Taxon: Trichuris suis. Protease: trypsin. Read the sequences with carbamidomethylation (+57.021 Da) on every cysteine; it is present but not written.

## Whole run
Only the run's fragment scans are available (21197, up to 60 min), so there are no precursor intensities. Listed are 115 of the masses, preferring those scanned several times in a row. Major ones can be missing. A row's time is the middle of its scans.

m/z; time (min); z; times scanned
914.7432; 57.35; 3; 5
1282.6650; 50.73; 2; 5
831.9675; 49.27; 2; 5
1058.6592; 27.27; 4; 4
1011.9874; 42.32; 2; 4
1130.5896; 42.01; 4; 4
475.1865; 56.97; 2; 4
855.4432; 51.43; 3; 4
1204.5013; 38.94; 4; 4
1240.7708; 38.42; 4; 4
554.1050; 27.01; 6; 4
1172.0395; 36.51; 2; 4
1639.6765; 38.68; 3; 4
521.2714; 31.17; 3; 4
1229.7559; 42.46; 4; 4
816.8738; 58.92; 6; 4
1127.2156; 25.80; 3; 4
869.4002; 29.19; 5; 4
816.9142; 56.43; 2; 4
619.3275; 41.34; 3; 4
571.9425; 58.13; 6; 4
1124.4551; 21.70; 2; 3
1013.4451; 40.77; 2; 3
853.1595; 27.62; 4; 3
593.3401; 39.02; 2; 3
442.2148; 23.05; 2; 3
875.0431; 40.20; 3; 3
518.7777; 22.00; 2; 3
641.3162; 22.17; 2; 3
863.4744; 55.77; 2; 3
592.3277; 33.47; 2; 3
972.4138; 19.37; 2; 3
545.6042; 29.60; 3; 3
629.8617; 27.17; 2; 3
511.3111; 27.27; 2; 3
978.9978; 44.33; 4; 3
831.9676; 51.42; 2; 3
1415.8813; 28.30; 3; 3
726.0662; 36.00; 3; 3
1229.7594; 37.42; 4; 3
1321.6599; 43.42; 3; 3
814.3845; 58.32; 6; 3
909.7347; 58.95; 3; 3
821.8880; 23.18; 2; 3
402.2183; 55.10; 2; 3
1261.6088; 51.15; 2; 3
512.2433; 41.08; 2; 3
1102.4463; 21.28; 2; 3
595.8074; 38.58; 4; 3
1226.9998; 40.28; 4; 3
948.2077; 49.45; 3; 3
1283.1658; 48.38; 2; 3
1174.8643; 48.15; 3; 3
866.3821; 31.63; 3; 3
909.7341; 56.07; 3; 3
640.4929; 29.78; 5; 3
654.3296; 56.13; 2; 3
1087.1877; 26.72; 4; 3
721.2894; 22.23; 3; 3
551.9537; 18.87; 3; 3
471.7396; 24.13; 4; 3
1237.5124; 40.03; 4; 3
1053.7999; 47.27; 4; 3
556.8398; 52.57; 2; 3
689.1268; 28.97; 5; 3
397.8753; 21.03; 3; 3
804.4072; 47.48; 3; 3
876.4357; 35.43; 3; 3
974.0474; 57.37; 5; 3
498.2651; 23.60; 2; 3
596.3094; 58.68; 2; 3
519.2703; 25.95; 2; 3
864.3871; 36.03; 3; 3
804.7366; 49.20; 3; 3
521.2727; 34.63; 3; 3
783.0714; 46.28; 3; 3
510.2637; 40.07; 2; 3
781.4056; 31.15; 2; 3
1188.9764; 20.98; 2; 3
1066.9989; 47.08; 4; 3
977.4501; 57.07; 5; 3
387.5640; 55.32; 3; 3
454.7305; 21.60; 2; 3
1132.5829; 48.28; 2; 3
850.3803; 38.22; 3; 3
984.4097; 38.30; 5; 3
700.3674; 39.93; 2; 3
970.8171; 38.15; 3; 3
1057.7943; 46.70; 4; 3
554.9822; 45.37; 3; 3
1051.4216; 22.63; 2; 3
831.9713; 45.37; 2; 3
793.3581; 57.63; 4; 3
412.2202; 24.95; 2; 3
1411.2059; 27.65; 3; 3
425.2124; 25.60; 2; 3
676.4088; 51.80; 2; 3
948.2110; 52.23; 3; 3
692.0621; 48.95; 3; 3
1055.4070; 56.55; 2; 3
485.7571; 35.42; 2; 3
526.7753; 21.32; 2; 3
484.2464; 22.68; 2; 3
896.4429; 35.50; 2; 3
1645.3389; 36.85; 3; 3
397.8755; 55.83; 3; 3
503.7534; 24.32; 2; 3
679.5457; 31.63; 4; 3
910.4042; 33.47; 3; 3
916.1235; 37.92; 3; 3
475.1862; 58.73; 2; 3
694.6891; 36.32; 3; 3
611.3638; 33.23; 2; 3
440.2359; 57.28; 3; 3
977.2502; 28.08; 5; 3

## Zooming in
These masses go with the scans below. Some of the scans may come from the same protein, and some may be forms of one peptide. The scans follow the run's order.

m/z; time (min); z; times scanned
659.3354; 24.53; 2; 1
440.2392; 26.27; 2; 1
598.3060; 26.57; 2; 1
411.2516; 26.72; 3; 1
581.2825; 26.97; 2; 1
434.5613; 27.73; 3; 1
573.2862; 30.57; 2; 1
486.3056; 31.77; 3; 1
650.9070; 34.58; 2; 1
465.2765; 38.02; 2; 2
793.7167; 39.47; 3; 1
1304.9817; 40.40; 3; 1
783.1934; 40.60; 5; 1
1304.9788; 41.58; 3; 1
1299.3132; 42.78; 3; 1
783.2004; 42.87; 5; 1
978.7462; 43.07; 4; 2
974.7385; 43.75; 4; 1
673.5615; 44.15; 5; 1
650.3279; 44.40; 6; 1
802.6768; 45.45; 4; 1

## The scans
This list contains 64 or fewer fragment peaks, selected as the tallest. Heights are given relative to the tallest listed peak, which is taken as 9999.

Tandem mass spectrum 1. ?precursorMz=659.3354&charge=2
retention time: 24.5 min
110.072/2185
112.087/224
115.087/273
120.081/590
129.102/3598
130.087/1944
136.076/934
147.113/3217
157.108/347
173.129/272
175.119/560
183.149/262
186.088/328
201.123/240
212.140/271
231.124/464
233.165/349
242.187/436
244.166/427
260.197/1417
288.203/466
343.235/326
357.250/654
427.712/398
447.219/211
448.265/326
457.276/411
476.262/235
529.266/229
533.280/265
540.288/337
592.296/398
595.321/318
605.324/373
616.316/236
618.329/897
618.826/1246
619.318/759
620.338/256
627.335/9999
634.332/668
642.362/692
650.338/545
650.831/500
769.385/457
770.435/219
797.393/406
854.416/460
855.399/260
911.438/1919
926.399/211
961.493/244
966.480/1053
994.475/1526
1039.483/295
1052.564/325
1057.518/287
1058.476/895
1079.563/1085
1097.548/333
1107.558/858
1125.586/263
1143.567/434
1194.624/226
Best hit: RTAFGTYGGM[Oxidation]LK
ID confidence: 99%
From: Acetyl-CoA C-acetyltransferase (M513_10372, A0A085NEL3)
Annotation:
- 627.34: p-CH4SO²⁺
- 129.10: y1-H2O
- 147.11: y1
- 130.09: y1-NH3
- 911.44: b9
- 994.48: b10-CH4SO
- 260.20: y2
- 136.08: immonium Y
- 1058.48: b10
- 1107.56: b11-CH4SO
- 634.33: b6
- 120.08: immonium F
- 854.42: b8
- 242.19: y2-H2O
- 457.28: y5-CH4SO
- 797.39: b7
- 427.71: b8²⁺
- 343.24: y3-CH4SO
- 448.27: a4
- 533.28: b5
- 620.34: y6-CH4SO
- 616.32: b6-H2O
- 476.26: b4
- 112.09: immonium R-NH3

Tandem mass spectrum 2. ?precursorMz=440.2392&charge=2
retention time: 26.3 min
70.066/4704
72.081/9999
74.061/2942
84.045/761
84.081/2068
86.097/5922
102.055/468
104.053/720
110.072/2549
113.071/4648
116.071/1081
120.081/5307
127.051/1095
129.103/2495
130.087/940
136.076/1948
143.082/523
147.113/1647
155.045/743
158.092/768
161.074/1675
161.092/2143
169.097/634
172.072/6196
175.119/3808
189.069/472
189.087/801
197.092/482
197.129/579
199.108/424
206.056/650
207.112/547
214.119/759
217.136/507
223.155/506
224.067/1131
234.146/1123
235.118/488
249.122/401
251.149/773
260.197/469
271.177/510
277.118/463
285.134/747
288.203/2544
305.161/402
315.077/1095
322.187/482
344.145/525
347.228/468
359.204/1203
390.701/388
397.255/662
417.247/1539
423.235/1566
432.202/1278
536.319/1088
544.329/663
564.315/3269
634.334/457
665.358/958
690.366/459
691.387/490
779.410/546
Best hit: TSFFHIK
ID confidence: 98%
From: MHD domain-containing protein (M514_02160, A0A085N9J5)
Annotation:
- 86.10: immonium L/I
- 120.08: immonium F
- 74.06: a1
- 110.07: immonium H
- 129.10: y1-H2O
- 161.09: a2
- 84.08: immonium K-NH3
- 147.11: y1
- 432.20: int(FFH)
- 130.09: y1-NH3
- 189.09: b2
- 544.33: y4
- 397.26: y3
- 691.39: y5
- 260.20: y2

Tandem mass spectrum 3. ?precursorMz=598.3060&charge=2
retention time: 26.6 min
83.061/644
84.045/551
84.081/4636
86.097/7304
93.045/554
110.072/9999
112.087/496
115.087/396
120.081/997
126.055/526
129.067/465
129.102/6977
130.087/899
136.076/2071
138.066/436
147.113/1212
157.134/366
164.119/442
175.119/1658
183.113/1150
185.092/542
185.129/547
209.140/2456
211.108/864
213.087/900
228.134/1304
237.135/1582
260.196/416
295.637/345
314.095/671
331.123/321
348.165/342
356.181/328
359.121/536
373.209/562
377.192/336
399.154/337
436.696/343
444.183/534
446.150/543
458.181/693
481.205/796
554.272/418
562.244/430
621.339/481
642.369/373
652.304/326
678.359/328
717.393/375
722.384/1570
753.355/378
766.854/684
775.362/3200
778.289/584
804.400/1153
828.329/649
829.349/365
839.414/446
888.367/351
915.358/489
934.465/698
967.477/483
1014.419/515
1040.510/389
Best hit: LNYSDQDVIK at M+1
ID confidence: 65%
From: MHD domain-containing protein (M514_02160, A0A085N9J5), if the peptide is right
Annotation:
- 86.10: immonium L/I
- 129.10: y1-H2O
- 84.08: immonium K-NH3
- 136.08: immonium Y
- 228.13: b2
- 147.11: y1
- 804.40: y7
- 130.09: y1-NH3
- 211.11: b2-NH3
- 84.05: immonium Q-NH3
- 446.15: int(SDQD)
- 359.12: int(DQD)
- 967.48: y8
- 260.20: y2
- 331.12: int(SDQ)

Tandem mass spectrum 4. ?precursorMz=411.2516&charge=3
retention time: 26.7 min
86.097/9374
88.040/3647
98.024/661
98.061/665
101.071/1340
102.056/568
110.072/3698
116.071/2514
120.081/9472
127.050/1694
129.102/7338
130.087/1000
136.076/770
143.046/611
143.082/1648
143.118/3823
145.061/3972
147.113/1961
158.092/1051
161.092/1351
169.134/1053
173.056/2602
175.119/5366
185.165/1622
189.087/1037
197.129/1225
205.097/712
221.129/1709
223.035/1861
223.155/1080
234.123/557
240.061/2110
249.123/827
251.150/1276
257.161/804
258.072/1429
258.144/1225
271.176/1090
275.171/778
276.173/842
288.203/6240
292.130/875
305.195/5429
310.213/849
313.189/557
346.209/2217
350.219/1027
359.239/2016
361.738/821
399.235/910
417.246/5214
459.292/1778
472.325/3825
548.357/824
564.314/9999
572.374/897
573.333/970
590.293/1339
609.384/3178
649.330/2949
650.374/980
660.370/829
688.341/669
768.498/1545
Best hit: STFKPVLLAQK
ID confidence: 99%
From: MHD domain-containing protein (M514_02160, A0A085N9J5)
Annotation:
- 120.08: immonium F
- 86.10: immonium L/I
- 129.10: y1-H2O
- 346.21: y3
- 147.11: y1
- 459.29: y4
- 768.50: y7
- 161.09: a2
- 101.07: immonium Q
- 258.14: y2-NH3
- 189.09: b2
- 130.09: y1-NH3
- 572.37: y5
- 310.21: int(PVL)
- 660.37: b6
- 257.16: y2-H2O
- 275.17: y2
- 313.19: int(LAQ)

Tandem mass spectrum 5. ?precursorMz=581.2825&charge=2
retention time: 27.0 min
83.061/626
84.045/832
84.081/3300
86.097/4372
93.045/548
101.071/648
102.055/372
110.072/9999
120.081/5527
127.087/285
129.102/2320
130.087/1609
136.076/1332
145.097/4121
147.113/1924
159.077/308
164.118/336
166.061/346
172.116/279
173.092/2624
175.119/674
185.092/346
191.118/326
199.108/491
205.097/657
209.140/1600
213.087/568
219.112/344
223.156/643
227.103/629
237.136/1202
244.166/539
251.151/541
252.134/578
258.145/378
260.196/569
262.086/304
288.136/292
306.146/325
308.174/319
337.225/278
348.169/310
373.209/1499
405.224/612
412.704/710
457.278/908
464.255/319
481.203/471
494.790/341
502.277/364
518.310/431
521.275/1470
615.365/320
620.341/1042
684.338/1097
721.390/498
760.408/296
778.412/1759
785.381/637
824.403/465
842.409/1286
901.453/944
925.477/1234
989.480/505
Best hit: TAFGTYGGM[Oxidation]LK
ID confidence: 99%
From: Acetyl-CoA C-acetyltransferase (M513_10372, A0A085NEL3)
Annotation:
- 120.08: immonium F
- 86.10: immonium L/I
- 145.10: a2
- 84.08: immonium K-NH3
- 173.09: b2
- 129.10: y1-H2O
- 147.11: y1
- 778.41: y8-CH4SO
- 130.09: y1-NH3
- 521.28: y5
- 136.08: immonium Y
- 842.41: y8
- 925.48: y9-CH4SO
- 684.34: y6
- 620.34: y6-CH4SO
- 457.28: y5-CH4SO
- 412.70: y8-H2O²⁺
- 205.10: int(FG)
- 785.38: y7
- 260.20: y2
- 989.48: y9
- 721.39: y7-CH4SO
- 824.40: y8-H2O
- 219.11: int(AF)
- 191.12: int(AF-CO)
- 306.15: int(FGT)
- 464.26: y4
- 159.08: int(GT)
- 262.09: int(GGM[Oxidation])
- 288.14: int(FGT-H2O)

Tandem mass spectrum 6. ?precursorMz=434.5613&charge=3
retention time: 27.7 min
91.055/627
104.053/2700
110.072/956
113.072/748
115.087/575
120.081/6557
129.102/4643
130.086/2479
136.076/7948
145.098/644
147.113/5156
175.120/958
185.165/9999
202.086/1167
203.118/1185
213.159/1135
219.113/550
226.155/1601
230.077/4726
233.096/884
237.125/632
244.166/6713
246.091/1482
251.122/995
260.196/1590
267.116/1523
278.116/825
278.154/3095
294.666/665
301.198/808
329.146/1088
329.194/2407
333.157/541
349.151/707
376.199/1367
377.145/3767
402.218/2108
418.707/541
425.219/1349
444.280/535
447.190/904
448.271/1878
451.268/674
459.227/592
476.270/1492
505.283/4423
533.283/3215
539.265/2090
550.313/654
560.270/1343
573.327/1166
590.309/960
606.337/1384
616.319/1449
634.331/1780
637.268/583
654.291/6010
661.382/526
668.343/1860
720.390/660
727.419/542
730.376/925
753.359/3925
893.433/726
Against scan 1, the neutral mass is about 15.99 Da lighter. Shared peaks include that scan's b5, b6, y1 and y2.
Best hit: RTAFGTYGGMLK
ID confidence: 99%
From: Acetyl-CoA C-acetyltransferase (M513_10372, A0A085NEL3)
Annotation:
- 136.08: immonium Y
- 120.08: immonium F
- 147.11: y1
- 129.10: y1-H2O
- 505.28: y5
- 533.28: b5
- 104.05: immonium M
- 130.09: y1-NH3
- 329.19: b3
- 668.34: y6
- 634.33: b6
- 260.20: y2
- 246.09: int(GGM)
- 616.32: b6-H2O
- 606.34: a6
- 376.20: y7-H2O²⁺
- 278.12: int(YGG)
- 301.20: a3
- 893.43: b9-H2O
- 418.71: b8-H2O²⁺
Another precursor seems to contribute: LVDNFMK, charge 2, m/z 433.73; its peaks: b2 213.16, y2 278.15, y3 425.22, y4 539.27, y5 654.29, y6 753.36

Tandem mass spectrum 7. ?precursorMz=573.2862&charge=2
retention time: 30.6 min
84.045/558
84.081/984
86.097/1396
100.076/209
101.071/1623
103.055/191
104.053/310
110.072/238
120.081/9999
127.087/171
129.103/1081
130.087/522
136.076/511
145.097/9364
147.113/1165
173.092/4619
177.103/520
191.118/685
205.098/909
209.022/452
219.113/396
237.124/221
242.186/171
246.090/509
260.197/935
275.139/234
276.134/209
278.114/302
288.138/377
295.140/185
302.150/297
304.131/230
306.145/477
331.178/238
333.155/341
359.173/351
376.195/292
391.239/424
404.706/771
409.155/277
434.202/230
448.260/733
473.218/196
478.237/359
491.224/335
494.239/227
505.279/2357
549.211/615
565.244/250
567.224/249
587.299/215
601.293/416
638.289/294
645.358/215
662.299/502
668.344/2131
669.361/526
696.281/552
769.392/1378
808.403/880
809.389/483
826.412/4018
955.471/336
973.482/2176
Relative to scan 5, the neutral mass is about 15.99 Da lighter. Recurring here: scan 5's b2, y1 and y2. Shifted by that mass: scan 5's y4 to 448.26, y5 to 505.28, y6 to 668.34, y7 to 769.39, y8 to 826.41.
Best hit: TAFGTYGGMLK
ID confidence: 99%
From: Acetyl-CoA C-acetyltransferase (M513_10372, A0A085NEL3)
Annotation:
- 120.08: immonium F
- 145.10: a2
- 173.09: b2
- 826.41: y8
- 505.28: y5
- 973.48: y9
- 668.34: y6
- 86.10: immonium L/I
- 769.39: y7
- 147.11: y1
- 129.10: y1-H2O
- 84.08: immonium K-NH3
- 260.20: y2
- 205.10: int(FG)
- 808.40: y8-H2O
- 404.71: y8-H2O²⁺
- 448.26: y4
- 191.12: int(AF-CO)
- 130.09: y1-NH3
- 177.10: int(FG-CO)
- 136.08: immonium Y
- 246.09: int(GGM)
- 809.39: y8-NH3
- 306.15: int(FGT)
- 391.24: y3
- 219.11: int(AF)
- 359.17: b4-H2O
- 955.47: y9-H2O
- 104.05: immonium M
- 278.11: int(YGG)
- 302.15: b3-H2O
- 376.20: y7-H2O²⁺
- 409.16: int(YGGM)
- 276.13: int(AFG)
- 242.19: y2-H2O

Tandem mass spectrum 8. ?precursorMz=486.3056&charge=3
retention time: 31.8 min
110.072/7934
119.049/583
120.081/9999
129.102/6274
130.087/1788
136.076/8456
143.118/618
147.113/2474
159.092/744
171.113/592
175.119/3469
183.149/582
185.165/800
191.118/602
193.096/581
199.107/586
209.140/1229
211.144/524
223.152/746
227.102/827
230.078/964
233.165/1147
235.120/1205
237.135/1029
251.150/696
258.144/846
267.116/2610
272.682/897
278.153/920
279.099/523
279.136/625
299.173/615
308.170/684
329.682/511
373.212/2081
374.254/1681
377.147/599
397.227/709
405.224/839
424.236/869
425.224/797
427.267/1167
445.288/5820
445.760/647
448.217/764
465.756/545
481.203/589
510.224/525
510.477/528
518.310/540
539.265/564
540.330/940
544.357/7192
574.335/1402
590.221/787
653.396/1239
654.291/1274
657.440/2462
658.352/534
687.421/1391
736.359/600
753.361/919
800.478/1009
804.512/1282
Best hit: [Acetyl]-ALKQGIFIVAAKR
ID confidence: 98%
From: Acetyl-CoA C-acetyltransferase (M513_10372, A0A085NEL3)
Annotation:
- 120.08: immonium F
- 544.36: y5
- 445.29: y4
- 175.12: y1
- 657.44: y6
- 374.25: y3
- 804.51: y7
- 653.40: b6
- 427.27: int(LKQG)
- 800.48: b7
- 272.68: y5²⁺
- 223.15: y4²⁺
- 299.17: int(QGI)

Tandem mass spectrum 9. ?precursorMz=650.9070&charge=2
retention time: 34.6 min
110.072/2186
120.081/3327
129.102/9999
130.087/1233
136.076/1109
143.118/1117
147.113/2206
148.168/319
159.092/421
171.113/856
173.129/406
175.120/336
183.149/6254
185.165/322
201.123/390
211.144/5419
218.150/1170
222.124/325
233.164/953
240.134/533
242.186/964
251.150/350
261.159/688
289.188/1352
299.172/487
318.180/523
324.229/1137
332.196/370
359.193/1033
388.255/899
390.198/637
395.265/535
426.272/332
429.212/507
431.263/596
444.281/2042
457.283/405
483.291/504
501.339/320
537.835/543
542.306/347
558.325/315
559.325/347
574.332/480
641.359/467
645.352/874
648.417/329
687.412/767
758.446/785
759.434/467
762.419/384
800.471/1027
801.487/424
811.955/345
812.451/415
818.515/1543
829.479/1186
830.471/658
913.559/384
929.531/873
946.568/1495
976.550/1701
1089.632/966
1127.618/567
Relative to scan 8, this peptide measures about 156.10 Da lighter. Shared peaks include scan 8's b7. Moved by the same mass: that scan's y4 to 289.19 (y3 here), y5 to 388.26 (y4 here), y6 to 501.34 (y5 here), y7 to 648.42 (y6 here).
Best hit: [Acetyl]-ALKQGIFIVAAK
ID confidence: 90%
From: Acetyl-CoA C-acetyltransferase (M513_10372, A0A085NEL3)
Annotation:
- 129.10: y1-H2O
- 120.08: immonium F
- 147.11: y1
- 818.52: y8
- 946.57: y9
- 289.19: y3
- 130.09: y1-NH3
- 218.15: y2
- 800.47: b7
- 388.26: y4
- 929.53: y9-NH3
- 431.26: int(GIFI)
- 537.84: y10²⁺
- 318.18: int(GIF)
- 483.29: b4
- 299.17: int(QGI)
- 801.49: y8-NH3
- 457.28: b8²⁺
- 201.12: y2-NH3
- 913.56: b8
- 648.42: y6
- 501.34: y5

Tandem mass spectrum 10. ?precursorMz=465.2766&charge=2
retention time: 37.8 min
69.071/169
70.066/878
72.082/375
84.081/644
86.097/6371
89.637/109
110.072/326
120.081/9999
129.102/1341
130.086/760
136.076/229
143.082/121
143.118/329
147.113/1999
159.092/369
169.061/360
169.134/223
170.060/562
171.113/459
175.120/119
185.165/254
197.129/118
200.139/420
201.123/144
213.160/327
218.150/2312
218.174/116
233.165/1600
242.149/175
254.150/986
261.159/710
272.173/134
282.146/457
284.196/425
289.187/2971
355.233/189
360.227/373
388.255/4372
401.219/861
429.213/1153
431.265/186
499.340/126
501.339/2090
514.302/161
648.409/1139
Compared with scan 9, this peptide measures about 371.26 Da lighter. The peaks in common include scan 9's y1, y2, y3, y4, y5 and y6. Shifted by that mass: scan 9's b7 to 429.21 (b4 here).
Best hit: [Gln->pyro-Glu]-QGIFIVAAK
ID confidence: 99%
From: Acetyl-CoA C-acetyltransferase (M513_10372, A0A085NEL3)
Annotation:
- 120.08: immonium F
- 86.10: immonium L/I
- 388.26: y4
- 289.19: y3
- 218.15: y2
- 501.34: y5
- 147.11: y1
- 233.17: int(IF-CO)
- 129.10: y1-H2O
- 429.21: b4
- 648.41: y6
- 254.15: a3
- 401.22: a4
- 130.09: y1-NH3
- 261.16: int(IF)
- 84.08: immonium K-NH3
- 171.11: int(GI)
- 282.15: b3
- 284.20: int(IVA)
- 200.14: y2-H2O
- 72.08: immonium V
- 360.23: int(FIV)
- 169.06: b2
- 143.12: int(GI-CO)
- 213.16: int(IV)
- 185.17: int(IV-CO)
- 355.23: int(IVAA)
- 431.27: int(GIFI)
- 242.15: int(VAA)
- 201.12: y2-NH3
- 143.08: int(AA)

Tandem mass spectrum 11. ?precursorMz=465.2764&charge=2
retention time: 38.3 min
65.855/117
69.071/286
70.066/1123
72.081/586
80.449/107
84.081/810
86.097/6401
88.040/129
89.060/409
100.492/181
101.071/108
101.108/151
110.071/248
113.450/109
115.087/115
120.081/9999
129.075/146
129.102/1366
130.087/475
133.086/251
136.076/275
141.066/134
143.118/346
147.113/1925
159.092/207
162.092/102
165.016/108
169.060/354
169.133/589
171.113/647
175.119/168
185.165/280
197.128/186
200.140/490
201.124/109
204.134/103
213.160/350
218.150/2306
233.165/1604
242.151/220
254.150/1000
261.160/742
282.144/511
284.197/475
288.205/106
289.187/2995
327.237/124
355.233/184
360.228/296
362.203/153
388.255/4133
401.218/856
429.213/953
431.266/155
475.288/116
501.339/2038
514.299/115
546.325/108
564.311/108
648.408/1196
Same precursor as scan 10. The peaks in common include that scan's b3, b4, y1, y2, y3, y4, y5 and y6.
Best hit: [Gln->pyro-Glu]-QGIFIVAAK
ID confidence: 99%
From: Acetyl-CoA C-acetyltransferase (M513_10372, A0A085NEL3)
Annotation:
- 120.08: immonium F
- 86.10: immonium L/I
- 388.26: y4
- 289.19: y3
- 218.15: y2
- 501.34: y5
- 147.11: y1
- 233.17: int(IF-CO)
- 129.10: y1-H2O
- 648.41: y6
- 254.15: a3
- 429.21: b4
- 401.22: a4
- 84.08: immonium K-NH3
- 261.16: int(IF)
- 171.11: int(GI)
- 72.08: immonium V
- 282.14: b3
- 200.14: y2-H2O
- 130.09: y1-NH3
- 284.20: int(IVA)
- 169.06: b2
- 213.16: int(IV)
- 143.12: int(GI-CO)
- 360.23: int(FIV)
- 185.17: int(IV-CO)
- 242.15: int(VAA)
- 355.23: int(IVAA)
- 431.27: int(GIFI)
- 101.11: immonium K
- 141.07: a2
- 201.12: y2-NH3
- 101.07: immonium Q

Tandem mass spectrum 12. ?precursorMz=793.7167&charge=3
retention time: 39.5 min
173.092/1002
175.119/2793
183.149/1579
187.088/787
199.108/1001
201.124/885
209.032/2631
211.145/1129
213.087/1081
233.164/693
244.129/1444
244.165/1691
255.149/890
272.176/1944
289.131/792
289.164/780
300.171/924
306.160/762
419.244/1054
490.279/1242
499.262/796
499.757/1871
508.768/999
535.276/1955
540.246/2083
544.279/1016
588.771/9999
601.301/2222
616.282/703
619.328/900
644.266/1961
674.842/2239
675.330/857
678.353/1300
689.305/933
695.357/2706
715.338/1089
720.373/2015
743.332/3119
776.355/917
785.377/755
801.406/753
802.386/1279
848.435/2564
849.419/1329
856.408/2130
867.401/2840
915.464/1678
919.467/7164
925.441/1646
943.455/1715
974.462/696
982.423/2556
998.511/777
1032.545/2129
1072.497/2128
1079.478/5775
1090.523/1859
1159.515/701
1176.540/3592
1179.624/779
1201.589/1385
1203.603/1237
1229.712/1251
Best hit: FETEHVISFIPPDGDFELMR
ID confidence: 99%
From: MHD domain-containing protein (M514_02160, A0A085N9J5)
Annotation:
- 588.77: y10²⁺
- 1079.48: y9
- 1176.54: y10
- 743.33: b6
- 867.40: y7
- 175.12: y1
- 695.36: y5
- 982.42: y8
- 856.41: b7
- 1072.50: b9-H2O
- 540.25: y9²⁺
- 644.27: b5
- 1090.52: b9
- 943.46: b8
- 925.44: b8-H2O
- 183.15: int(IP-CO)
- 1203.60: b10
- 211.15: int(IP)
- 715.34: a6
- 213.09: int(PD)
- 419.24: y3
- 201.12: int(IS)
- 289.13: y2-NH3
- 306.16: y2
- 785.38: b14²⁺
- 1159.52: y10-NH3

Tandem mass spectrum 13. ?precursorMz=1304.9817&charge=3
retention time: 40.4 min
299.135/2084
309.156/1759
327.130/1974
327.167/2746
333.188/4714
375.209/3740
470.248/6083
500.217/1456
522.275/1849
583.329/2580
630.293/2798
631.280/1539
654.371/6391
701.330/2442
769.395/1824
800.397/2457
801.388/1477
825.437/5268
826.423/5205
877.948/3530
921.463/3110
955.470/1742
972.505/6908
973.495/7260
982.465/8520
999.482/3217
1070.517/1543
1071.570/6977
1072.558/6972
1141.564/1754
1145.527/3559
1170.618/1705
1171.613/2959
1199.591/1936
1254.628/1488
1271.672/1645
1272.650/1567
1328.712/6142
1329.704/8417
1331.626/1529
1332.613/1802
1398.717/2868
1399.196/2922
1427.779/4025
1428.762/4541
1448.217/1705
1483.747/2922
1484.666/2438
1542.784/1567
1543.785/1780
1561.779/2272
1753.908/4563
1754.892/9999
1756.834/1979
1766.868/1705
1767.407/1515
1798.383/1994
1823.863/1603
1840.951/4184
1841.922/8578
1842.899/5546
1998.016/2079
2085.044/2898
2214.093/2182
Best hit: NTTPTQM[Oxidation]GVAVAQAALQESGVSPNDVGTVVFGN[Deamidated]AIHSAR at M+1
ID confidence: 70%
Also possible: NTTPTQM[Oxidation]GVAVAQAALQESGVSPN[Deamidated]DVGTVVFGNAIHSAR at M+1 15%
From: Acetyl-CoA C-acetyltransferase (M513_10372, A0A085NEL3)
Annotation for the leading candidate:
- 1754.89: y17
- 1841.92: y18
- 1329.70: y13
- 973.50: y9
- 1072.56: y10
- 654.37: y6
- 470.25: y4
- 826.42: y8
- 333.19: y3
- 1428.76: y14
- 877.95: y17²⁺
- 921.46: y18²⁺
- 1171.61: y11
- 1483.75: y30²⁺
- 2085.04: y21
- 1398.72: y28²⁺
- 630.29: int(PTQM[Oxidation]GV)
- 327.17: int(PTQ)
- 583.33: y5
- 1561.78: y32²⁺
- 2214.09: y22
- 299.14: b3-H2O
- 1998.02: y20
- 1798.38: y36²⁺
- 327.13: int(PND)
- 769.40: y7
- 1543.79: y15
- 309.16: int(PTQ-H2O)
- 955.47: y9-H2O
- 1448.22: y29²⁺
- 1272.65: y12
- 1254.63: y25-H2O²⁺

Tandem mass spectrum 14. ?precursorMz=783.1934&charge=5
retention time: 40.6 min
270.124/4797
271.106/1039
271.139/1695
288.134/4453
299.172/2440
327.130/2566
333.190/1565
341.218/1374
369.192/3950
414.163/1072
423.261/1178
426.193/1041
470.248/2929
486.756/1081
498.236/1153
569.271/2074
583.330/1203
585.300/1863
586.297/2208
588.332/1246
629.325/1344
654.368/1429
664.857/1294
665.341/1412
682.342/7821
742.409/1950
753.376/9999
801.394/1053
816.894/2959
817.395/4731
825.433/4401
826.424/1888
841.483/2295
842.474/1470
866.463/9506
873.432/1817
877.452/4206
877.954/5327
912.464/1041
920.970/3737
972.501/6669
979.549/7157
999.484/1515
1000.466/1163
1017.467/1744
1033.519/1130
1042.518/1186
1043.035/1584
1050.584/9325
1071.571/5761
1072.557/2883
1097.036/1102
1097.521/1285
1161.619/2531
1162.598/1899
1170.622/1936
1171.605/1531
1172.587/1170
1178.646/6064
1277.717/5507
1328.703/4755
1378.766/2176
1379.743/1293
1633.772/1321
Best hit: NTTPTQM[Oxidation]GVAVAQAALQESGVSPNDVGTVVFGNAIHSAR at M+1
ID confidence: 80%
From: Acetyl-CoA C-acetyltransferase (M513_10372, A0A085NEL3), if the peptide is right
Annotation:
- 972.50: y9
- 1071.57: y10
- 877.95: y17²⁺ 13C
- 1328.70: y13
- 825.43: y8
- 877.45: y17²⁺
- 920.97: y18²⁺
- 470.25: y4
- 327.13: int(PND)
- 299.17: int(VAQ)
- 585.30: y17³⁺
- 1017.47: b10
- 271.14: int(AQA)
- 333.19: y3
- 654.37: y6
- 341.22: int(VAVA)
- 664.86: y13²⁺
- 583.33: y5
- 1042.52: y21²⁺
- 1033.52: y21-H2O²⁺
- 486.76: y9²⁺
- 414.16: int(SPND)
- 912.46: y18-NH3²⁺

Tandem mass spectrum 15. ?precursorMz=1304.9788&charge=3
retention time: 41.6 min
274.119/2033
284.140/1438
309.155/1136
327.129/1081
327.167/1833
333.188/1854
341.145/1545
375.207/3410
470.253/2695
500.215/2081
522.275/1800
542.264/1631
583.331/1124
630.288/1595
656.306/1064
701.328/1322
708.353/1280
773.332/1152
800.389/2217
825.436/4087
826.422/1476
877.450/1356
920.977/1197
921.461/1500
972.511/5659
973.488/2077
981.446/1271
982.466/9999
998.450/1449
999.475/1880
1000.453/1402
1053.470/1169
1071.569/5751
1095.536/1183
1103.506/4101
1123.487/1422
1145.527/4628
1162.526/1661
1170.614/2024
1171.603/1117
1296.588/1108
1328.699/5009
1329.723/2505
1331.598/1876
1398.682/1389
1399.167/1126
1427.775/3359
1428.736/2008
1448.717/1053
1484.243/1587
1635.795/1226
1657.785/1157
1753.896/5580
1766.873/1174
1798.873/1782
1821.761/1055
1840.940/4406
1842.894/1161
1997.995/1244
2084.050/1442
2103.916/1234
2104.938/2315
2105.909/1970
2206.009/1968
Best hit: NTTPTQM[Oxidation]GVAVAQ[Deamidated]AALQESGVSPNDVGTVVFGNAIHSAR at M+1
ID confidence: 35%
Also possible: NTTPTQM[Oxidation]GVAVAQAALQ[Deamidated]ESGVSPNDVGTVVFGNAIHSAR at M+1 25%; NTTPTQM[Oxidation]GVAVAQAALQESGVSPNDVGTVVFGNAIHSAR at M+2 15%; NTTPTQ[Deamidated]M[Oxidation]GVAVAQAALQESGVSPNDVGTVVFGNAIHSAR at M+1 5%
From: Acetyl-CoA C-acetyltransferase (M513_10372, A0A085NEL3)
Annotation for the leading candidate:
- 1071.57: y10
- 972.51: y9
- 1753.90: y17
- 1328.70: y13
- 1840.94: y18
- 825.44: y8
- 1427.78: y14
- 470.25: y4
- 999.48: b10-H2O
- 333.19: y3
- 327.17: int(PTQ)
- 630.29: int(PTQM[Oxidation]GV)
- 2084.05: y21
- 1000.45: b10-NH3
- 1398.68: y28²⁺
- 877.45: y17²⁺
- 920.98: y18²⁺
- 309.16: int(PTQ-H2O)
- 583.33: y5
- 327.13: int(PND)

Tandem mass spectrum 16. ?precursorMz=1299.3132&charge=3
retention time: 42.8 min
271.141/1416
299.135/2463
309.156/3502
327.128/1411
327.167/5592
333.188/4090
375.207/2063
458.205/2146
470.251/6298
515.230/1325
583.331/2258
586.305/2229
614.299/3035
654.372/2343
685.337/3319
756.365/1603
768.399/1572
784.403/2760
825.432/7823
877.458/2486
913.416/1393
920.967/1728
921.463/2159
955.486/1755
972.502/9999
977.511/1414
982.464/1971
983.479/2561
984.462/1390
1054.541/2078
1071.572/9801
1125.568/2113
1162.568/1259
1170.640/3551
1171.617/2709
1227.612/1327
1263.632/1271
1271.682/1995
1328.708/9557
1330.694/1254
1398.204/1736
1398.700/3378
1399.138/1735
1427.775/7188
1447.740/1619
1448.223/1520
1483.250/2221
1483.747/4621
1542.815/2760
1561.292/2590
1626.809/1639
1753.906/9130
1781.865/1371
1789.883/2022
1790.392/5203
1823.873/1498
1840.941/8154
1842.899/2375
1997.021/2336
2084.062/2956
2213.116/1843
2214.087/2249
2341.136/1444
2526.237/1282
Best hit: NTTPTQ[Deamidated]MGVAVAQAALQESGVSPNDVGTVVFGNAIHSAR
ID confidence: 45%
Also possible: NTTPTQMGVAVAQAALQESGVSPNDVGTVVFGNAIHSAR at M+1 35%; NTTPTQMGVAVAQ[Deamidated]AALQESGVSPNDVGTVVFGNAIHSAR 5%; NTTPTQMGVAVAQAALQ[Deamidated]ESGVSPNDVGTVVFGNAIHSAR 5%
From: Acetyl-CoA C-acetyltransferase (M513_10372, A0A085NEL3)
Annotation for the leading candidate:
- 972.50: y9
- 1071.57: y10
- 1328.71: y13
- 1753.91: y17
- 1840.94: y18
- 825.43: y8
- 1427.78: y14
- 470.25: y4
- 1790.39: y36²⁺
- 1483.75: y30²⁺ 13C
- 333.19: y3
- 1170.64: y11
- 1398.70: y28²⁺ 13C
- 2084.06: y21
- 1542.82: y15
- 1561.29: y32²⁺
- 877.46: y17²⁺
- 299.14: b3-H2O
- 654.37: y6
- 1997.02: y20
- 583.33: y5
- 1483.25: y30²⁺
- 921.46: y18²⁺ 13C
- 1054.54: y10-NH3
- 1271.68: y12
- 2213.12: y22
- 955.49: y9-NH3
- 1398.20: y28²⁺
- 920.97: y18²⁺
- 1626.81: y33²⁺
- 1447.74: y29²⁺
- 768.40: y7
- 1823.87: y18-NH3
- 2341.14: y23
- 271.14: int(AQA)
- 327.13: int(PND)
- 913.42: b9-H2O
- 984.46: b10-H2O
- 1781.87: y36-NH3²⁺
- 1227.61: y24²⁺
- 1162.57: y23-NH3²⁺

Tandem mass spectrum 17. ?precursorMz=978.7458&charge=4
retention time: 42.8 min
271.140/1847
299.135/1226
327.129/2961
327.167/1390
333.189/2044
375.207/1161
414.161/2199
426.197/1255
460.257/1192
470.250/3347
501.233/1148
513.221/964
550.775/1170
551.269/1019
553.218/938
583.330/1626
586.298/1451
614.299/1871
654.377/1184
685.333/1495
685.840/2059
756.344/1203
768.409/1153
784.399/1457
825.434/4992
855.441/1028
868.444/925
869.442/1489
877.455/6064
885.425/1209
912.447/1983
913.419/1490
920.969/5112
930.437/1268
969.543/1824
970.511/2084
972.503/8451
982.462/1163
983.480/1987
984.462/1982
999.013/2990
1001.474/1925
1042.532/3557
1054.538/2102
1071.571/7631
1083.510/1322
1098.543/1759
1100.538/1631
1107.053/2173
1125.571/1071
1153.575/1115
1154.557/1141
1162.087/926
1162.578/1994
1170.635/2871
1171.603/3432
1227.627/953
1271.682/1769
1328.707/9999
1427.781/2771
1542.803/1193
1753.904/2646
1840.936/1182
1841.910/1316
Best hit: NTTPTQM[Oxidation]GVAVAQAALQESGVSPNDVGTVVFGNAIHSAR at M+1
ID confidence: 90%
From: Acetyl-CoA C-acetyltransferase (M513_10372, A0A085NEL3)
Annotation:
- 1328.71: y13
- 972.50: y9
- 1071.57: y10
- 877.46: y17²⁺
- 920.97: y18²⁺
- 825.43: y8
- 1042.53: y21²⁺
- 470.25: y4
- 999.01: y20²⁺
- 327.13: int(PND)
- 1170.64: y11
- 1427.78: y14
- 1753.90: y17
- 414.16: int(SPND)
- 1107.05: y22²⁺
- 1054.54: y10-NH3
- 970.51: y19²⁺
- 333.19: y3
- 1162.58: y23-NH3²⁺
- 912.45: y18-NH3²⁺
- 271.14: int(AQA)
- 1271.68: y12
- 583.33: y5
- 327.17: int(PTQ)
- 426.20: int(PNDV)
- 299.14: b3-H2O
- 1542.80: y15
- 654.38: y6
- 1840.94: y18
- 768.41: y7
- 1227.63: y24²⁺
- 1162.09: y23-H2O²⁺
- 868.44: y17-H2O²⁺

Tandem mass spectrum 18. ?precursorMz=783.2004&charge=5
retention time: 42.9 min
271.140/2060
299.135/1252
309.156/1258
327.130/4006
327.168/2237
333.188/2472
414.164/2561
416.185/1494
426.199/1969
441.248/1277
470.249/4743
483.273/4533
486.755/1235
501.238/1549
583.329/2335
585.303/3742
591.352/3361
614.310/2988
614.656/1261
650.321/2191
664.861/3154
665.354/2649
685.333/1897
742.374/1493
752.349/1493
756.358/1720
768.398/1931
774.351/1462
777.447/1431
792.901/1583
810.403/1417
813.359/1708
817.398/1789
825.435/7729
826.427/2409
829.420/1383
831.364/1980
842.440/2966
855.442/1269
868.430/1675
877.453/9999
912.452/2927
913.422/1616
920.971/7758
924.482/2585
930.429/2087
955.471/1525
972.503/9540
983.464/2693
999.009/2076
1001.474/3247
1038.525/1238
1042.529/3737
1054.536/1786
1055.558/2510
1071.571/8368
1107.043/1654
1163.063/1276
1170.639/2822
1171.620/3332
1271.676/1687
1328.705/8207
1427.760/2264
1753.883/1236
Best hit: NTTPTQM[Oxidation]GVAVAQAALQESGVSPNDVGTVVFGNAIHSAR at M+1
ID confidence: 75%
From: Acetyl-CoA C-acetyltransferase (M513_10372, A0A085NEL3), if the peptide is right
Annotation:
- 877.45: y17²⁺
- 972.50: y9
- 1071.57: y10
- 1328.71: y13
- 920.97: y18²⁺
- 825.44: y8
- 470.25: y4
- 327.13: int(PND)
- 585.30: y17³⁺
- 1042.53: y21²⁺
- 664.86: y13²⁺
- 614.31: y18³⁺
- 842.44: y25³⁺
- 912.45: y18-NH3²⁺
- 1170.64: y11
- 414.16: int(SPND)
- 333.19: y3
- 583.33: y5
- 1427.76: y14
- 327.17: int(PTQ)
- 999.01: y20²⁺
- 271.14: int(AQA)
- 426.20: int(PNDV)
- 768.40: y7
- 1054.54: y10-NH3
- 1271.68: y12
- 868.43: y17-H2O²⁺
- 1107.04: y22²⁺
- 955.47: y9-NH3
- 309.16: int(PTQ-H2O)
- 299.14: b3-H2O
- 1753.88: y17
- 486.76: y9²⁺

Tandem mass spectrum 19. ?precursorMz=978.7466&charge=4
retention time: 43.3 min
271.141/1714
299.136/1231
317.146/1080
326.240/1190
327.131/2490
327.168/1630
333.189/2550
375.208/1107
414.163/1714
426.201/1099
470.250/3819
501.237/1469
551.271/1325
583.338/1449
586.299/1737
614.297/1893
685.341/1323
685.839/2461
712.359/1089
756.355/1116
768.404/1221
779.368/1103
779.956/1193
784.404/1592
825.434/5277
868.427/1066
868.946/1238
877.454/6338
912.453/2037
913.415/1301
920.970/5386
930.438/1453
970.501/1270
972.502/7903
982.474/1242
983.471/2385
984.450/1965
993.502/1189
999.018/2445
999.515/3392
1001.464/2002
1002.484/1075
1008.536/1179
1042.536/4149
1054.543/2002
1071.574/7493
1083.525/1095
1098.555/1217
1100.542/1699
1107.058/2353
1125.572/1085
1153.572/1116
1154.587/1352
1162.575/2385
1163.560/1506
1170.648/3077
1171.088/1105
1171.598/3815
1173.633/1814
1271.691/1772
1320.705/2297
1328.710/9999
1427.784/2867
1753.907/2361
Best hit: NTTPTQM[Oxidation]GVAVAQAALQESGVSPNDVGTVVFGNAIHSAR at M+1
ID confidence: 90%
From: Acetyl-CoA C-acetyltransferase (M513_10372, A0A085NEL3)
Annotation:
- 1328.71: y13
- 972.50: y9
- 1071.57: y10
- 877.45: y17²⁺
- 920.97: y18²⁺
- 825.43: y8
- 1042.54: y21²⁺
- 470.25: y4
- 1171.60: y23²⁺ 13C
- 999.52: y20²⁺ 13C
- 1170.65: y11
- 1427.78: y14
- 333.19: y3
- 327.13: int(PND)
- 999.02: y20²⁺
- 1162.58: y23-NH3²⁺
- 1753.91: y17
- 1107.06: y22²⁺
- 912.45: y18-NH3²⁺
- 1054.54: y10-NH3
- 1271.69: y12
- 271.14: int(AQA)
- 414.16: int(SPND)
- 327.17: int(PTQ)
- 583.34: y5
- 970.50: y19²⁺
- 868.95: y17-NH3²⁺
- 299.14: b3-H2O
- 768.40: y7
- 1098.56: y22-NH3²⁺
- 1171.09: y23²⁺
- 426.20: int(PNDV)
- 317.15: b3

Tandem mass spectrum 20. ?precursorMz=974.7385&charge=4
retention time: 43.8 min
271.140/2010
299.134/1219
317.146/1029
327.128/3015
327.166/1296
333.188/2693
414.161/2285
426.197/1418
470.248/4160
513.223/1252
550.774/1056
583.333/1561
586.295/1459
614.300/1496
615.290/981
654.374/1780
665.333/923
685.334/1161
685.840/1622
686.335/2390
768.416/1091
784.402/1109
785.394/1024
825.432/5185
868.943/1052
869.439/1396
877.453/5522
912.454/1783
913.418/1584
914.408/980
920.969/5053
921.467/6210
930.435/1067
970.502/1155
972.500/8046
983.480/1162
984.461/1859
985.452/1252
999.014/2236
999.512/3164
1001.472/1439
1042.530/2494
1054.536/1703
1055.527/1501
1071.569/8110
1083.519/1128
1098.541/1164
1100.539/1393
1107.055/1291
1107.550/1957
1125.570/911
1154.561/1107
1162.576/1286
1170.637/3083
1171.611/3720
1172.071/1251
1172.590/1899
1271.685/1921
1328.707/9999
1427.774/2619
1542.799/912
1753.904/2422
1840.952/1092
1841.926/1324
Best hit: NTTPTQMGVAVAQAALQESGVSPNDVGTVVFGNAIHSAR at M+1
ID confidence: 80%
Also possible: NTTPTQMGVAVAQAALQ[Deamidated]ESGVSPNDVGTVVFGNAIHSAR 10%; NTTPTQMGVAVAQ[Deamidated]AALQESGVSPNDVGTVVFGNAIHSAR 5%
From: Acetyl-CoA C-acetyltransferase (M513_10372, A0A085NEL3)
Annotation for the leading candidate:
- 1328.71: y13
- 1071.57: y10
- 972.50: y9
- 921.47: y18²⁺ 13C
- 877.45: y17²⁺
- 825.43: y8
- 920.97: y18²⁺
- 470.25: y4
- 999.51: y20²⁺ 13C
- 1170.64: y11
- 327.13: int(PND)
- 333.19: y3
- 1427.77: y14
- 1042.53: y21²⁺
- 1753.90: y17
- 414.16: int(SPND)
- 999.01: y20²⁺
- 271.14: int(AQA)
- 1107.55: y22²⁺ 13C
- 1271.69: y12
- 912.45: y18-NH3²⁺
- 654.37: y6
- 1054.54: y10-NH3
- 583.33: y5
- 614.30: int(PTQMGV)
- 1001.47: b10
- 426.20: int(PNDV)
- 869.44: y17-NH3²⁺ 13C
- 1100.54: b11
- 327.17: int(PTQ)
- 1107.06: y22²⁺
- 1162.58: y23-NH3²⁺
- 299.13: b3-H2O
- 1098.54: y22-NH3²⁺
- 970.50: y19²⁺
- 1083.52: b11-NH3
- 1154.56: b12-NH3
- 768.42: y7
- 930.44: b9
- 868.94: y17-NH3²⁺
- 317.15: b3
- 1542.80: y15

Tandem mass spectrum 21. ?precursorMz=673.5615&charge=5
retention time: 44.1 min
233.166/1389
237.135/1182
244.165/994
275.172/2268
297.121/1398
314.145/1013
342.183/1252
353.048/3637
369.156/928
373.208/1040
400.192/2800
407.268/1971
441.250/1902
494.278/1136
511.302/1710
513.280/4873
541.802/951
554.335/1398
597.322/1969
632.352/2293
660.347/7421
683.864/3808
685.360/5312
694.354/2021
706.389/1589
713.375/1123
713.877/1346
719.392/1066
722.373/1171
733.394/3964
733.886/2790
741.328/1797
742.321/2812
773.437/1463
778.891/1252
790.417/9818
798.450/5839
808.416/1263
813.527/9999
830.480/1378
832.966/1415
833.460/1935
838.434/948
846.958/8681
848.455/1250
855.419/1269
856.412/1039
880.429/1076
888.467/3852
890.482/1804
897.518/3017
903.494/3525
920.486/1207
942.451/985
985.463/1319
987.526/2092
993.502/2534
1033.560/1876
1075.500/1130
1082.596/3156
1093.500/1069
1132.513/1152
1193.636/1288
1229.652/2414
Best hit: RNELFLDVIEHVNLLMSQQGQVLSSHVAGK at M+2
ID confidence: 99%
From: MHD domain-containing protein (M514_02160, A0A085N9J5)
Annotation:
- 790.42: b13²⁺
- 846.96: b14²⁺
- 660.35: b5
- 798.45: y8
- 685.36: y7
- 513.28: b4
- 733.39: b12²⁺
- 888.47: b7
- 683.86: b11²⁺
- 903.49: b15²⁺
- 1082.60: y11
- 897.52: y9
- 400.19: b3
- 1229.65: b10
- 632.35: a5
- 275.17: y3
- 987.53: b8
- 597.32: y12-NH3²⁺
- 511.30: y5
- 773.44: b6
- 713.88: y14²⁺ 13C
- 1193.64: y12-NH3
- 778.89: y15²⁺
- 237.14: int(HV)
- 494.28: y5-NH3
- 713.38: y14²⁺
- 314.15: int(QQG)
- 541.80: y11²⁺
- 838.43: b14-NH3²⁺

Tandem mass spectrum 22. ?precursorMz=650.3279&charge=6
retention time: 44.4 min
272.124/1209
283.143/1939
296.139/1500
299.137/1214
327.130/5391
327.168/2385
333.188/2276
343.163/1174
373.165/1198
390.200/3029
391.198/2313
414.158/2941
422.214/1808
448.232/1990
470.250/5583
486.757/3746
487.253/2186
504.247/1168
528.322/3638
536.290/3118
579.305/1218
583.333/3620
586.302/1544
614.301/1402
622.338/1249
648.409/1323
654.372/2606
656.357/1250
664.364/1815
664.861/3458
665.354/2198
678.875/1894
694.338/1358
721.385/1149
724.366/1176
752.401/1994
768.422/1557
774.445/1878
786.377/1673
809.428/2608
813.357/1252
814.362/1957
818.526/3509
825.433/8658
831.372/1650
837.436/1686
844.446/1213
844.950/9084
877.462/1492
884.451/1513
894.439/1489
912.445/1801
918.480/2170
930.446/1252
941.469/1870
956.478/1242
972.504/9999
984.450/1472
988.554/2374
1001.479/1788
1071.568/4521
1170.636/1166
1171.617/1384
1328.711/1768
Best hit: NTTPTQMGVAVAQAALQESGVSPNDVGTVVFGNAIHSAR at M+2
ID confidence: 50%
Also possible: NTTPTQMGVAVAQ[Deamidated]AALQESGVSPNDVGTVVFGNAIHSAR at M+1 15%; NTTPTQMGVAVAQAALQ[Deamidated]ESGVSPNDVGTVVFGNAIHSAR at M+1 15%; NTTPTQMGVAVAQAALQESGVSPN[Deamidated]DVGTVVFGNAIHSAR at M+1 5%
From: Acetyl-CoA C-acetyltransferase (M513_10372, A0A085NEL3)
Annotation for the leading candidate:
- 972.50: y9
- 825.43: y8
- 470.25: y4
- 327.13: int(PND)
- 1071.57: y10
- 486.76: y9²⁺
- 583.33: y5
- 664.86: y13²⁺
- 536.29: y10²⁺
- 654.37: y6
- 327.17: int(PTQ)
- 333.19: y3
- 814.36: b8-H2O 13C
- 1001.48: b10
- 1328.71: y13
- 831.37: b8
- 768.42: y7
- 296.14: int(HSA)
- 877.46: y17²⁺
- 984.45: b10-NH3
- 614.30: int(PTQMGV)
- 813.36: b8-H2O
- 930.45: b9
- 656.36: y13-NH3²⁺
- 299.14: b3-H2O
- 272.12: int(DVG)
- 1170.64: y11

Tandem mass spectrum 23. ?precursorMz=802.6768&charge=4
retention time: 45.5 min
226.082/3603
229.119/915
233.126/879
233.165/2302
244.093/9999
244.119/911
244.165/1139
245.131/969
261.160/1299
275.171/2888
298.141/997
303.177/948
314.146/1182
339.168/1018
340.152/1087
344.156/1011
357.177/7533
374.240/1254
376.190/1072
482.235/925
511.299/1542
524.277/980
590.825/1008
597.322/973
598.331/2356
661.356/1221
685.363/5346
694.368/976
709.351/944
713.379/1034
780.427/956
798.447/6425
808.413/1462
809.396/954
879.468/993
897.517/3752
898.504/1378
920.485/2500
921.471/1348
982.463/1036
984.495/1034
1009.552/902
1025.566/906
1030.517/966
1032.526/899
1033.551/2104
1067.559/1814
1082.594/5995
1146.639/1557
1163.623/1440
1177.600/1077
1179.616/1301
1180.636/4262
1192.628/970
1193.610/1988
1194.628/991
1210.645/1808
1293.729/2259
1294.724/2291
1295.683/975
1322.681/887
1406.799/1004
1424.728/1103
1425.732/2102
Best hit: NELFLDVIEHVNLLMSQQGQVLSSHVAGK at M+2
ID confidence: 55%
Also possible: NELFLDVIEHVN[Deamidated]LLMSQQGQVLSSHVAGK at M+1 35%
From: MHD domain-containing protein (M514_02160, A0A085N9J5)
Annotation for the leading candidate:
- 244.09: b2
- 357.18: b3
- 798.45: y8
- 1082.59: y11
- 685.36: y7
- 897.52: y9
- 226.08: b2-H2O
- 275.17: y3
- 598.33: y6
- 233.17: int(LF-CO)
- 1425.73: y14
- 1210.65: y12
- 511.30: y5
- 1179.62: y22-NH3²⁺
- 261.16: int(LF)
- 374.24: y4
- 314.15: int(QQG)
- 340.15: b3-NH3
- 713.38: y14²⁺
- 339.17: b3-H2O
- 344.16: int(SQQ)
- 597.32: y12-NH3²⁺
- 245.13: int(LM)
- 229.12: int(LD)
- 1025.57: y10

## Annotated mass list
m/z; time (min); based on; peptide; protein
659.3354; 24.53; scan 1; RTAFGTYGGM[Oxidation]LK; Acetyl-CoA C-acetyltransferase (A0A085NEL3)
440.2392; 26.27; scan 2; TSFFHIK; MHD domain-containing protein (A0A085N9J5)
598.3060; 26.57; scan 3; LNYSDQDVIK at M+1 (uncertain); MHD domain-containing protein (A0A085N9J5), if the peptide is right
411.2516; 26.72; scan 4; STFKPVLLAQK; MHD domain-containing protein (A0A085N9J5)
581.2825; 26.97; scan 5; TAFGTYGGM[Oxidation]LK; Acetyl-CoA C-acetyltransferase (A0A085NEL3)
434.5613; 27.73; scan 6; RTAFGTYGGMLK; Acetyl-CoA C-acetyltransferase (A0A085NEL3)
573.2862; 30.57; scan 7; TAFGTYGGMLK; Acetyl-CoA C-acetyltransferase (A0A085NEL3)
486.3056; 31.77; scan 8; [Acetyl]-ALKQGIFIVAAKR; Acetyl-CoA C-acetyltransferase (A0A085NEL3)
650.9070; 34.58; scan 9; [Acetyl]-ALKQGIFIVAAK; Acetyl-CoA C-acetyltransferase (A0A085NEL3)
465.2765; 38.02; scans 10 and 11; [Gln->pyro-Glu]-QGIFIVAAK; Acetyl-CoA C-acetyltransferase (A0A085NEL3)
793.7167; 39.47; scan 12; FETEHVISFIPPDGDFELMR; MHD domain-containing protein (A0A085N9J5)
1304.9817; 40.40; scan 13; NTTPTQM[Oxidation]GVAVAQAALQESGVSPNDVGTVVFGN[Deamidated]AIHSAR at M+1 (uncertain); Acetyl-CoA C-acetyltransferase (A0A085NEL3)
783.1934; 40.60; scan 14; NTTPTQM[Oxidation]GVAVAQAALQESGVSPNDVGTVVFGNAIHSAR at M+1 (uncertain); Acetyl-CoA C-acetyltransferase (A0A085NEL3), if the peptide is right
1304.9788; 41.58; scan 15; NTTPTQM[Oxidation]GVAVAQ[Deamidated]AALQESGVSPNDVGTVVFGNAIHSAR at M+1 (uncertain); Acetyl-CoA C-acetyltransferase (A0A085NEL3)
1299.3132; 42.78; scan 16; NTTPTQ[Deamidated]MGVAVAQAALQESGVSPNDVGTVVFGNAIHSAR (modification uncertain); Acetyl-CoA C-acetyltransferase (A0A085NEL3)
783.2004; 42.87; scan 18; NTTPTQM[Oxidation]GVAVAQAALQESGVSPNDVGTVVFGNAIHSAR at M+1 (uncertain); Acetyl-CoA C-acetyltransferase (A0A085NEL3), if the peptide is right
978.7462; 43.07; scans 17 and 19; NTTPTQM[Oxidation]GVAVAQAALQESGVSPNDVGTVVFGNAIHSAR at M+1; Acetyl-CoA C-acetyltransferase (A0A085NEL3)
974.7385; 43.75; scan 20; NTTPTQMGVAVAQAALQESGVSPNDVGTVVFGNAIHSAR at M+1 (uncertain); Acetyl-CoA C-acetyltransferase (A0A085NEL3)
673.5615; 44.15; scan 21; RNELFLDVIEHVNLLMSQQGQVLSSHVAGK at M+2; MHD domain-containing protein (A0A085N9J5)
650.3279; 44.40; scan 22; NTTPTQMGVAVAQAALQESGVSPNDVGTVVFGNAIHSAR at M+2 (uncertain); Acetyl-CoA C-acetyltransferase (A0A085NEL3)
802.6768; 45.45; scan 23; NELFLDVIEHVNLLMSQQGQVLSSHVAGK at M+2 (uncertain); MHD domain-containing protein (A0A085N9J5)

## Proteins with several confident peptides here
- Scans 1, 5, 6, 7, 8, 9, 10, 11, 13, 15, 16, 17, 19, 20 and 22: 6 peptides of Acetyl-CoA C-acetyltransferase (M513_10372, A0A085NEL3). These scans cover residues 2-64 of its 397 residues. Scans 14 and 18 may belong here too.
- Scans 2, 4, 12, 21 and 23: 5 peptides of MHD domain-containing protein (M514_02160, A0A085N9J5). These scans cover residues 53-59, 171-200, 258-277 and 310-320 of its 436 residues. Scan 3 may belong here too.